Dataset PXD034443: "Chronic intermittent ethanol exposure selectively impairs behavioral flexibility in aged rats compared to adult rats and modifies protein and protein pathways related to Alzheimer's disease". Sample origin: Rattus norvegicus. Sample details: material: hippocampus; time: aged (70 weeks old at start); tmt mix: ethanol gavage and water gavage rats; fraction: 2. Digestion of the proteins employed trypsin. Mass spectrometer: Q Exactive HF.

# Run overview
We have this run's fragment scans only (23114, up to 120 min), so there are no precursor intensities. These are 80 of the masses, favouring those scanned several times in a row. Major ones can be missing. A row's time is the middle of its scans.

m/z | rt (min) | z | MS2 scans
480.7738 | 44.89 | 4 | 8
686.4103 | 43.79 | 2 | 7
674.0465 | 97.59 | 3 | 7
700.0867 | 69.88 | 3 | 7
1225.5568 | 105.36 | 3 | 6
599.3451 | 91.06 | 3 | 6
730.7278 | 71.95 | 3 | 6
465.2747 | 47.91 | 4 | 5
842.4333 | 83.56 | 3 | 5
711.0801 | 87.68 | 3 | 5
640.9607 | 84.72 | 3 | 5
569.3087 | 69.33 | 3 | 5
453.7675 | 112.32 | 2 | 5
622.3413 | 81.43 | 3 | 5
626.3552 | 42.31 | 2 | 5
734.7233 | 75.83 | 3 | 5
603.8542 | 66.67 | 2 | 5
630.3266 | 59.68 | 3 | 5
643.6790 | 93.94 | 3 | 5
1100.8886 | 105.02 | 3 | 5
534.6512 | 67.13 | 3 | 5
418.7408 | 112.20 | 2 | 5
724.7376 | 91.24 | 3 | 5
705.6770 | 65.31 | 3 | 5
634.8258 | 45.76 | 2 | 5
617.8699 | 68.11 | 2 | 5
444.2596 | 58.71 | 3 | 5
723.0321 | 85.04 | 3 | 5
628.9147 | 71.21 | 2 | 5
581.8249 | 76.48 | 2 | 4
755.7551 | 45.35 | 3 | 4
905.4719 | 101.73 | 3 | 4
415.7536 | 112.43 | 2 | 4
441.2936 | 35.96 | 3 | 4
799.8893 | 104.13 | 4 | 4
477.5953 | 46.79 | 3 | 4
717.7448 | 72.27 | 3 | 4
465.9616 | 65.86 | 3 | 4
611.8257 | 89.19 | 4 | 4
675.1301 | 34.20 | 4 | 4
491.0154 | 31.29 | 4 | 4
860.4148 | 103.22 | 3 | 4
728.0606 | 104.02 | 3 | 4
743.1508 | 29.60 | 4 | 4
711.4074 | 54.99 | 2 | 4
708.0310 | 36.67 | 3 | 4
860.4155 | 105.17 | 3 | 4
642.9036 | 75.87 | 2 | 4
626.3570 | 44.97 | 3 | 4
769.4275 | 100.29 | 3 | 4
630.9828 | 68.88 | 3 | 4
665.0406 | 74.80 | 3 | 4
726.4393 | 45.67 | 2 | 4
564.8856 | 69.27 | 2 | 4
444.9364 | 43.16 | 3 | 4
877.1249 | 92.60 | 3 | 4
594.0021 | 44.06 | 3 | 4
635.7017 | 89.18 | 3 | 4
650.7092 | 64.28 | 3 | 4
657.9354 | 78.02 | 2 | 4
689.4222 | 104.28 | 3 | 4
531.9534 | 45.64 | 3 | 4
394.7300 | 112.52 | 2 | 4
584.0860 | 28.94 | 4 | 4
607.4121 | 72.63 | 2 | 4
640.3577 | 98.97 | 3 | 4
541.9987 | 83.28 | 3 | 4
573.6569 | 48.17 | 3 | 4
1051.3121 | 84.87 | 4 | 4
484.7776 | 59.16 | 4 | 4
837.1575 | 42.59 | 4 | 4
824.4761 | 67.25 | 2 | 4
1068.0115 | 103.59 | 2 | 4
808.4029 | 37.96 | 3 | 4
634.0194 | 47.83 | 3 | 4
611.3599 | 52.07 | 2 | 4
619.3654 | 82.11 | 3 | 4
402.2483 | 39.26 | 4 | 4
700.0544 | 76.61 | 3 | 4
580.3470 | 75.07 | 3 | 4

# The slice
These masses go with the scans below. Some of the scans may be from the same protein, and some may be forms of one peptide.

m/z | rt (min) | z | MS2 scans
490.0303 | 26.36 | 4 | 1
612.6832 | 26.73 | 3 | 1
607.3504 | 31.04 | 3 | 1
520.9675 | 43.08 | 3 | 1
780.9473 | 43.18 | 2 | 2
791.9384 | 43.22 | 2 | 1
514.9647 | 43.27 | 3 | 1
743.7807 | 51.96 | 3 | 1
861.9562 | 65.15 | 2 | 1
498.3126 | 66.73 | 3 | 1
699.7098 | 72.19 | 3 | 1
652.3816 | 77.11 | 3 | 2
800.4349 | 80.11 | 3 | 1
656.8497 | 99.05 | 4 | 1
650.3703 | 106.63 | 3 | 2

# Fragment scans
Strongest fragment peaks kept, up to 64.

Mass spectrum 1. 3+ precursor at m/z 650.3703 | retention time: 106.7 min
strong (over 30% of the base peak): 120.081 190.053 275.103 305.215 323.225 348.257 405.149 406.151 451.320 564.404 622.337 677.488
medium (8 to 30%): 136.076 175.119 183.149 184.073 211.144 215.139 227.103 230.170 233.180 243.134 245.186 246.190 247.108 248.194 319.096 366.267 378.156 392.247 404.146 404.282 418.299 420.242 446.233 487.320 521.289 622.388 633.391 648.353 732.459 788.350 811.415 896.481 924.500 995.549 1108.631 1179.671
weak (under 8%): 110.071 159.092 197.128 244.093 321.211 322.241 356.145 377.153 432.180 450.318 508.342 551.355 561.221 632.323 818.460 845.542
Best candidate: (ac)-M(ox)ELENIVANTVLLK(tmtpro)
Confidence: 99%
Explained peaks:
451.320 → y1
564.404 → y2
677.488 → y3
190.053 → b1
319.096 → b2
432.180 → b3
561.221 → b4
788.350 → b6
487.320 → y6-H2O++
305.215 → tag ion

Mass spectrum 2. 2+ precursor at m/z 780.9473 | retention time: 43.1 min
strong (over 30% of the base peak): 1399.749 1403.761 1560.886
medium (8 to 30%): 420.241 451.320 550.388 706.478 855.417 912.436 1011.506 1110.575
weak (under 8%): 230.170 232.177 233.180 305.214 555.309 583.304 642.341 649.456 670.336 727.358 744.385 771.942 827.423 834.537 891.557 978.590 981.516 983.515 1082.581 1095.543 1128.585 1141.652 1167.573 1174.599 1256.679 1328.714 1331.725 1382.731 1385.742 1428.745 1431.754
Best candidate: (tmtpro)-DYSGQGVVK(tmtpro)
Confidence: 99%
Explained peaks:
451.320 → y1
550.388 → y2
649.456 → y3
706.478 → y4
834.537 → y5
891.557 → y6
978.590 → y7
1141.652 → y8
420.241 → b1
583.304 → b2
670.336 → b3
727.358 → b4
855.417 → b5
912.436 → b6
1011.506 → b7
1110.575 → b8
555.309 → a2
642.341 → a3
827.423 → a5
983.515 → a7
1082.581 → a8
771.942 → parent-H2O++
1560.886 → parent
305.214 → tag ion

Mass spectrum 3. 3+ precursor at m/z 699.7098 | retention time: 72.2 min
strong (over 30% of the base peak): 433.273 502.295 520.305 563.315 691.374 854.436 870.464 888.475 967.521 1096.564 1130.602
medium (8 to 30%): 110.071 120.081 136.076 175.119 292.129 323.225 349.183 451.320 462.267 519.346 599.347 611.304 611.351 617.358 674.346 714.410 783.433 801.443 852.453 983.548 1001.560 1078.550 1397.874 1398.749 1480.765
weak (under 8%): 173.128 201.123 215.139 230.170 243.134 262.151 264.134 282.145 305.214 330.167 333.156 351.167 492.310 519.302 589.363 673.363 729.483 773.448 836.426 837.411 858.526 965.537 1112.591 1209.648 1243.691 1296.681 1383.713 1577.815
Best candidate: (tmtpro)-QSPPSSLEIYQTLSSR
Confidence: 99%
Explained peaks:
175.119 → y1
262.151 → y2
349.183 → y3
462.267 → y4
563.315 → y5
691.374 → y6
854.436 → y7
967.521 → y8
1096.564 → y9
1209.648 → y10
1296.681 → y11
1383.713 → y12
1480.765 → y13
1577.815 → y14
433.273 → b1
520.305 → b2
617.358 → b3
714.410 → b4
801.443 → b5
888.475 → b6
1001.560 → b7
1130.602 → b8
1243.691 → b9
673.363 → y6-H2O
674.346 → y6-NH3
836.426 → y7-H2O
837.411 → y7-NH3
1078.550 → y9-H2O
502.295 → b2-H2O
599.347 → b3-H2O
783.433 → b5-H2O
870.464 → b6-H2O
983.548 → b7-H2O
1112.591 → b8-H2O
492.310 → a2
589.363 → a3
773.448 → a5
173.128 → internal SL-CO
201.123 → internal SL
215.139 → internal TL
243.134 → internal LE
264.134 → internal YQ-CO
282.145 → internal SPP
292.129 → internal YQ
330.167 → internal SLE
611.304 → internal PPSSLE
136.076 → immonium Y
305.214 → tag ion

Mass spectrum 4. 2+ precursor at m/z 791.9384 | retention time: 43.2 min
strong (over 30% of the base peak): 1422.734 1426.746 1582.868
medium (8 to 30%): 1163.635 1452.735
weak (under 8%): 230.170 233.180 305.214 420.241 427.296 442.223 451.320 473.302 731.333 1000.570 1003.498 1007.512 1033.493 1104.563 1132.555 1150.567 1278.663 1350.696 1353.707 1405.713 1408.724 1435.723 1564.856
Best candidate: not identified

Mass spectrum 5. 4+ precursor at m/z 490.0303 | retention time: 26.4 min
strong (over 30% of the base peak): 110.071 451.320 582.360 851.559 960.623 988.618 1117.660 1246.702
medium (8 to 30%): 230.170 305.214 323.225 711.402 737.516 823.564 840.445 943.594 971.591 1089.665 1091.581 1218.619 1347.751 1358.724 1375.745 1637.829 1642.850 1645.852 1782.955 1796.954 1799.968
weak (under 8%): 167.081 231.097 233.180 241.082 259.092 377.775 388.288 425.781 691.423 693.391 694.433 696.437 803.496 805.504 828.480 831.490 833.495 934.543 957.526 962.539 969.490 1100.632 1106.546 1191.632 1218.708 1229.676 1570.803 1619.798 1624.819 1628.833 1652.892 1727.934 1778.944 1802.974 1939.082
Best candidate: (tmtpro)-K(tmtpro)NHEEEMK(tmtpro)
Confidence: 99%
Explained peaks:
451.320 → y1
582.360 → y2
711.402 → y3
840.445 → y4
969.490 → y5
1106.546 → y6
737.516 → b1
851.559 → b2
988.618 → b3
1117.660 → b4
1246.702 → b5
1375.745 → b6
693.391 → y3-H2O
971.591 → b3-NH3
1100.632 → b4-NH3
1229.676 → b5-NH3
1358.724 → b6-NH3
823.564 → a2
960.623 → a3
1089.665 → a4
1218.708 → a5
1347.751 → a6
231.097 → internal EE-CO
241.082 → internal EE-H2O
259.092 → internal EE
110.071 → immonium H
305.214 → tag ion

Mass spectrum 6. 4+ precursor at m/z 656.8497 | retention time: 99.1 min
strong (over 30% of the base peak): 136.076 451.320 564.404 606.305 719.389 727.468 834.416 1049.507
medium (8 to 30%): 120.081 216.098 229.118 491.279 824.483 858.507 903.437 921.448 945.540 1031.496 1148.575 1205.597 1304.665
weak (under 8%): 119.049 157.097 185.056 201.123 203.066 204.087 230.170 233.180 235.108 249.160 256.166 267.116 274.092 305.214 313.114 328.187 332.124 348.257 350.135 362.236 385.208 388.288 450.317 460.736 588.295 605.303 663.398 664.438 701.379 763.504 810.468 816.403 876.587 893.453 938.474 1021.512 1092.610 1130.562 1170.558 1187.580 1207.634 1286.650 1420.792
Best candidate: (tmtpro)-GEDLDSQVGVIDFSMYLK(tmtpro)
Confidence: 99%
Explained peaks:
451.320 → y1
564.404 → y2
727.468 → y3
858.507 → y4
945.540 → y5
1092.610 → y6
1207.634 → y7
362.236 → b1
491.279 → b2
606.305 → b3
719.389 → b4
834.416 → b5
921.448 → b6
1049.507 → b7
1148.575 → b8
1205.597 → b9
1304.665 → b10
588.295 → b3-H2O
701.379 → b4-H2O
816.403 → b5-H2O
903.437 → b6-H2O
1031.496 → b7-H2O
1130.562 → b8-H2O
1187.580 → b9-H2O
1286.650 → b10-H2O
893.453 → a6
1021.512 → a7
157.097 → internal VG
185.056 → internal DS-H2O
201.123 → internal DL-CO
203.066 → internal DS
216.098 → internal SQ
229.118 → internal DL
235.108 → internal FS
256.166 → internal VGV
328.187 → internal VID
332.124 → internal DFS-H2O
350.135 → internal DFS
385.208 → internal GVID
120.081 → immonium F
136.076 → immonium Y
305.214 → tag ion

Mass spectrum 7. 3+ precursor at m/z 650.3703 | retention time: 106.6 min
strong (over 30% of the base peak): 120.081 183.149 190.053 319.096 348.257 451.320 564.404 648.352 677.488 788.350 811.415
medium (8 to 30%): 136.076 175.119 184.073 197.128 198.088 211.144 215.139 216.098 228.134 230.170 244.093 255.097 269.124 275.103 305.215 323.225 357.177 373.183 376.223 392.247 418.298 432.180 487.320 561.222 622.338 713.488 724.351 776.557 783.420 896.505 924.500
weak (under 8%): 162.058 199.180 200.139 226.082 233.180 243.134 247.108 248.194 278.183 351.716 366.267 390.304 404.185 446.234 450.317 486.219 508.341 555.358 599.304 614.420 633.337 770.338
Same precursor as scan 1 and at about the same time. The peaks in common include that scan's b1, b2, b3, b4, b6, y1, y2 and y3.
Best candidate: (ac)-M(ox)ELENIVANTVLLK(tmtpro)
Confidence: 99%
Explained peaks:
451.320 → y1
564.404 → y2
677.488 → y3
776.557 → y4
190.053 → b1
319.096 → b2
432.180 → b3
561.222 → b4
788.350 → b6
487.320 → y6-H2O++
255.097 → b2-CH4SO
724.351 → b6-CH4SO
770.338 → b6-H2O
162.058 → a1
404.185 → a3
357.177 → internal LEN
486.219 → internal ELEN
305.215 → tag ion

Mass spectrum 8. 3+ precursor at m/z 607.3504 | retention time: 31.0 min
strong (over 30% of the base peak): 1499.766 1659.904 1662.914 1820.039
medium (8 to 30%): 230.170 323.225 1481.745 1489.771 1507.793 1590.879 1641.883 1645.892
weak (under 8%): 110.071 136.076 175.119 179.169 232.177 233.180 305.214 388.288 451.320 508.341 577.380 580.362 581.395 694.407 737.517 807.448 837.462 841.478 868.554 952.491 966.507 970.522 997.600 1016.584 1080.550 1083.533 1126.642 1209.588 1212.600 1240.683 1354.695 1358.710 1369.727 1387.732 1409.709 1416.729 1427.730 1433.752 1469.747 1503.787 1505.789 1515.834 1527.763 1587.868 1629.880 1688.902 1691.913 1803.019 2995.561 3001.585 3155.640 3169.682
Best candidate: (tmtpro)-K(tmtpro)MEENEK(tmtpro)
Confidence: 90%
Explained peaks:
451.320 → y1
580.362 → y2
694.407 → y3
952.491 → y5
1083.533 → y6
737.517 → b1
868.554 → b2
997.600 → b3
1126.642 → b4
1240.683 → b5
1369.727 → b6
1820.039 → parent
305.214 → tag ion

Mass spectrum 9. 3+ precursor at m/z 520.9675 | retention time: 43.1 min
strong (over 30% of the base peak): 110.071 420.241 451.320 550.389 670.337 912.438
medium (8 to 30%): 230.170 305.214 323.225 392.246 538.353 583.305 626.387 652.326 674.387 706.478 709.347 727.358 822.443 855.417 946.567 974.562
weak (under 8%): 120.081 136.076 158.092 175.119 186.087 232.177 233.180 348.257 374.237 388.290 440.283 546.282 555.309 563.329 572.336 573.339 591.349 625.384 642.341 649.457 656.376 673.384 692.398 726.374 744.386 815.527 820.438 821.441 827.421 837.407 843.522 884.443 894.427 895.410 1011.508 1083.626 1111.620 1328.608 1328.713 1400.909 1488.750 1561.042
Same neutral mass as scan 2, in a different charge state and at about the same time. The peaks in common include scan 2's b4, b5, b6, b7, y1, y2, y3 and y4.
Best candidate: (tmtpro)-DYSGQGVVK(tmtpro)
Confidence: 99%
Explained peaks:
451.320 → y1
550.389 → y2
649.457 → y3
706.478 → y4
420.241 → b1
583.305 → b2
670.337 → b3
727.358 → b4
855.417 → b5
912.438 → b6
1011.508 → b7
652.326 → b3-H2O
709.347 → b4-H2O
837.407 → b5-H2O
894.427 → b6-H2O
895.410 → b6-NH3
392.246 → a1
555.309 → a2
642.341 → a3
827.421 → a5
884.443 → a6
158.092 → internal GQ-CO
186.087 → internal GQ
136.076 → immonium Y
305.214 → tag ion

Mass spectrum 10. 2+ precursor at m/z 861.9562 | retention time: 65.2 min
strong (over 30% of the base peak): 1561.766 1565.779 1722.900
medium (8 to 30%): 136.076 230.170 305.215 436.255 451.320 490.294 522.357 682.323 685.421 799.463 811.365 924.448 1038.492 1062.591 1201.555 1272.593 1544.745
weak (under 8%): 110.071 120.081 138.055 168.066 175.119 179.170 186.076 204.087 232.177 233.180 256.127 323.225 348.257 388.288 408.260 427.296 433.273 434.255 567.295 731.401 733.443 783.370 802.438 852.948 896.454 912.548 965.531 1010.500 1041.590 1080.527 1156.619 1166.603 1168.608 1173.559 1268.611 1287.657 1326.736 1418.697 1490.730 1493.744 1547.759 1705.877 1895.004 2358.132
Best candidate: (tmtpro)-MMDEINYAK(tmtpro)
Confidence: 99%
Explained peaks:
451.320 → y1
522.357 → y2
685.421 → y3
799.463 → y4
912.548 → y5
1041.590 → y6
1156.619 → y7
1287.657 → y8
436.255 → b1
567.295 → b2
682.323 → b3
811.365 → b4
924.448 → b5
1038.492 → b6
1201.555 → b7
1272.593 → b8
408.260 → a1
783.370 → a4
896.454 → a5
1010.500 → a6
1173.559 → a7
852.948 → parent-H2O++
1722.900 → parent
136.076 → immonium Y
305.215 → tag ion

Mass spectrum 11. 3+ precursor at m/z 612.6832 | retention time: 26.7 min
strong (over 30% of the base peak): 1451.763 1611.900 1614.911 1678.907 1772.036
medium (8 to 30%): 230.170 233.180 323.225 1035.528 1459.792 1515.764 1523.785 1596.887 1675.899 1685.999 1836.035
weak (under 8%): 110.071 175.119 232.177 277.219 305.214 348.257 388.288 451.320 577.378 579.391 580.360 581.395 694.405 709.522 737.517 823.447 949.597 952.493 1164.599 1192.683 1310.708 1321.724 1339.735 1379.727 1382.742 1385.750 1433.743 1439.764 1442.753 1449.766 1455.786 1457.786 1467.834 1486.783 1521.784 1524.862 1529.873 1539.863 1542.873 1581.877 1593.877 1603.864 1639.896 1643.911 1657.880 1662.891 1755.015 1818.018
Against scan 8, this peptide measures about 16.00 Da heavier. Recurring here: scan 8's b1, y1, y2, y3 and y5.
Best candidate: (tmtpro)-K(tmtpro)M(ox)EENEK(tmtpro)
Confidence: 90%
Explained peaks:
451.320 → y1
580.360 → y2
694.405 → y3
823.447 → y4
952.493 → y5
737.517 → b1
1035.528 → y6-CH4SO
949.597 → b3-CH4SO
1192.683 → b5-CH4SO
1321.724 → b6-CH4SO
709.522 → a1
1836.035 → parent
305.214 → tag ion

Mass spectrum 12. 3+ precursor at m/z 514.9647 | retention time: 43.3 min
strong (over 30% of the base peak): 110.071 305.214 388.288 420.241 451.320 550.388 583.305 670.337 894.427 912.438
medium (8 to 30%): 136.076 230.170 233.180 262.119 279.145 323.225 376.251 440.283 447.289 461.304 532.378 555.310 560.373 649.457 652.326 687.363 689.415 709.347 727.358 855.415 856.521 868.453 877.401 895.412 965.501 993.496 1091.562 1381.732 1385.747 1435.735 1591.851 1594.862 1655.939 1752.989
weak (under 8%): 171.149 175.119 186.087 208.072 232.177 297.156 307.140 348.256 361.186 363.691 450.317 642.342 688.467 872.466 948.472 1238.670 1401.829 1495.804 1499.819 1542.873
Best candidate: unassigned

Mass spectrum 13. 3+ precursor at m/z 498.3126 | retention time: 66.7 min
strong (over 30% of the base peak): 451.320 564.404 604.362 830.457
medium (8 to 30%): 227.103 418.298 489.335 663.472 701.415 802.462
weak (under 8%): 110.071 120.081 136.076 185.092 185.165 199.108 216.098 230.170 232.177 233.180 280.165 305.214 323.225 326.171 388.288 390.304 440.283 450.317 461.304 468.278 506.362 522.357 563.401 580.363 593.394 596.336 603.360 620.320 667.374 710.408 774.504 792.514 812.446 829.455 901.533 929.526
Best candidate: (tmtpro)-LADPEVLK(tmtpro)
Confidence: 99%
Explained peaks:
451.320 → y1
564.404 → y2
663.472 → y3
792.514 → y4
418.298 → b1
489.335 → b2
604.362 → b3
701.415 → b4
830.457 → b5
929.526 → b6
774.504 → y4-H2O
812.446 → b5-H2O
390.304 → a1
802.462 → a5
901.533 → a6
199.108 → internal PE-CO
227.103 → internal PE
326.171 → internal PEV
305.214 → tag ion

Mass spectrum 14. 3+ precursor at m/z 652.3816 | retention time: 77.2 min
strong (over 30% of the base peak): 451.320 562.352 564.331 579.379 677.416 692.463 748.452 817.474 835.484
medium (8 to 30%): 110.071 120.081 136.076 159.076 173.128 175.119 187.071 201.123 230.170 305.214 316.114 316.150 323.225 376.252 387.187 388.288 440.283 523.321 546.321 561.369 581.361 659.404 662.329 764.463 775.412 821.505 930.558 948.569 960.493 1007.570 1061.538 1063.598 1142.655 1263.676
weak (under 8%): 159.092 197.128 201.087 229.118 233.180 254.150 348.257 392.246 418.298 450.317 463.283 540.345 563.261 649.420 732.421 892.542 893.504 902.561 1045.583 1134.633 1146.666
Best candidate: (tmtpro)-SATLASIDAELQK(tmtpro)
Confidence: 99%
Explained peaks:
451.320 → y1
579.379 → y2
692.463 → y3
821.505 → y4
892.542 → y5
1007.570 → y6
392.246 → b1
463.283 → b2
564.331 → b3
677.416 → b4
748.452 → b5
835.484 → b6
948.569 → b7
1063.598 → b8
1134.633 → b9
1263.676 → b10
561.369 → y2-H2O
562.352 → y2-NH3
546.321 → b3-H2O
659.404 → b4-H2O
817.474 → b6-H2O
930.558 → b7-H2O
1045.583 → b8-H2O
649.420 → a4
159.076 → internal AS
173.128 → internal SI-CO
187.071 → internal DA
201.087 → internal AE
201.123 → internal SI
229.118 → internal ID
316.114 → internal DAE
316.150 → internal SID
387.187 → internal ASID
305.214 → tag ion

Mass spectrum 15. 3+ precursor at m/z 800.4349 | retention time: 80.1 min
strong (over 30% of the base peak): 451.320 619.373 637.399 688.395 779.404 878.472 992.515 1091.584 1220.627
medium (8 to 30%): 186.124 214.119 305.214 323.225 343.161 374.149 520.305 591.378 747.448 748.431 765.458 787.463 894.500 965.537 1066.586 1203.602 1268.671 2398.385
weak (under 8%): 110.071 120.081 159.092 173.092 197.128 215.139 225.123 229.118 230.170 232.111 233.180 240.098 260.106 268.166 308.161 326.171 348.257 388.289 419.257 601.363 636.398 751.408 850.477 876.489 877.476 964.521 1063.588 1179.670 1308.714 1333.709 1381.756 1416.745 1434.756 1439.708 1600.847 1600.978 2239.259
Best candidate: (tmtpro)-NTVC(cam)VNVELTAEQWK(tmtpro)
Confidence: 99%
Explained peaks:
451.320 → y1
637.399 → y2
765.458 → y3
894.500 → y4
965.537 → y5
1066.586 → y6
1179.670 → y7
1308.714 → y8
419.257 → b1
520.305 → b2
619.373 → b3
779.404 → b4
878.472 → b5
992.515 → b6
1091.584 → b7
1220.627 → b8
1333.709 → b9
1434.756 → b10
747.448 → y3-H2O
748.431 → y3-NH3
876.489 → y4-H2O
877.476 → y4-NH3
601.363 → b3-H2O
1203.602 → b8-NH3
1416.745 → b10-H2O
591.378 → a3
751.408 → a4
850.477 → a5
964.521 → a6
1063.588 → a7
173.092 → internal TA
186.124 → internal VN-CO
197.128 → internal LT-H2O
214.119 → internal VN
215.139 → internal LT
229.118 → internal VE
232.111 → internal VC(cam)-CO
260.106 → internal VC(cam)
343.161 → internal NVE
374.149 → internal C(cam)VN
159.092 → immonium W
305.214 → tag ion

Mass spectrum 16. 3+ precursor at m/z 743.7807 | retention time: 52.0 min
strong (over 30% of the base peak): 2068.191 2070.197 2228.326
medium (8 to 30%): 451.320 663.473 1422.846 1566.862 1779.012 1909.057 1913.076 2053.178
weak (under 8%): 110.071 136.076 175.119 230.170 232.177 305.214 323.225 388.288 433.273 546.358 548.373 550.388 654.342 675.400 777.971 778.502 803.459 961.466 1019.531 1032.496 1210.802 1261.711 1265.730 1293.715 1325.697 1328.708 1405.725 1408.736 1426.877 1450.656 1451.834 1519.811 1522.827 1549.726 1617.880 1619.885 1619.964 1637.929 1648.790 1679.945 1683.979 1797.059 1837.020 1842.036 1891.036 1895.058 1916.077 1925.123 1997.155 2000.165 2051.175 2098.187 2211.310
Best candidate: (tmtpro)-QLEQSEK(tmtpro)DLVK(tmtpro)
Confidence: 99%
Explained peaks:
451.320 → y1
550.388 → y2
663.473 → y3
778.502 → y4
1210.802 → y5
1426.877 → y7
777.971 → y8++
1683.979 → y9
1797.059 → y10
433.273 → b1
546.358 → b2
675.400 → b3
803.459 → b4
1019.531 → b6
1451.834 → b7
1566.862 → b8
1679.945 → b9
1779.012 → b10
305.214 → tag ion

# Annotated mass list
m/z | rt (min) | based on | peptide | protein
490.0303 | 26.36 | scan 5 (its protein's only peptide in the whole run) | (tmtpro)-K(tmtpro)NHEEEMK(tmtpro) | Krt15 (or a close relative), a contaminant (rests on one peptide)
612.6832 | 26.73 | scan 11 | (tmtpro)-K(tmtpro)M(ox)EENEK(tmtpro) | Kif5b
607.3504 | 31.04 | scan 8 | (tmtpro)-K(tmtpro)MEENEK(tmtpro) | Kif5b
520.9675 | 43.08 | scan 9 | (tmtpro)-DYSGQGVVK(tmtpro) | Wdr1
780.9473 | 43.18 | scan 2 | (tmtpro)-DYSGQGVVK(tmtpro) | Wdr1
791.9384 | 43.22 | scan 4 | unlabelled | -
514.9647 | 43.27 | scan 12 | unlabelled | -
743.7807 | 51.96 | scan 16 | (tmtpro)-QLEQSEK(tmtpro)DLVK(tmtpro) | Rufy3
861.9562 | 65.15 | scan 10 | (tmtpro)-MMDEINYAK(tmtpro) | Stim2
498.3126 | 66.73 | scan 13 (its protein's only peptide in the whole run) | (tmtpro)-LADPEVLK(tmtpro) | Cnot4 (rests on one peptide)
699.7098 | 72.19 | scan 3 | (tmtpro)-QSPPSSLEIYQTLSSR | Stim2
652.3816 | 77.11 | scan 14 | (tmtpro)-SATLASIDAELQK(tmtpro) | Kif5b
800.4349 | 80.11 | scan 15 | (tmtpro)-NTVC(cam)VNVELTAEQWK(tmtpro) | Kif5b
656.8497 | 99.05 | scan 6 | (tmtpro)-GEDLDSQVGVIDFSMYLK(tmtpro) | Rufy3
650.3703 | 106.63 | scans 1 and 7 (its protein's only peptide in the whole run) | (ac)-M(ox)ELENIVANTVLLK(tmtpro) | Grk6 (or a close relative) (rests on one peptide)

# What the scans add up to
- Scans 3 and 10: 2 peptides of Stromal interaction molecule 2 (Stim2, A0A8I6A6S4). These scans cover residues 356-364 and 679-694 of its 817 residues.
- Scans 6 and 16: 2 peptides of Protein RUFY3 (Rufy3, Q5FVJ0). These scans cover residues 226-243 and 442-452 of its 469 residues.
- Scans 8, 11, 14 and 15: 3 peptides of Kinesin-1 heavy chain (Kif5b, Q2PQA9). These scans cover residues 327-341, 527-539 and 621-627 of its 963 residues.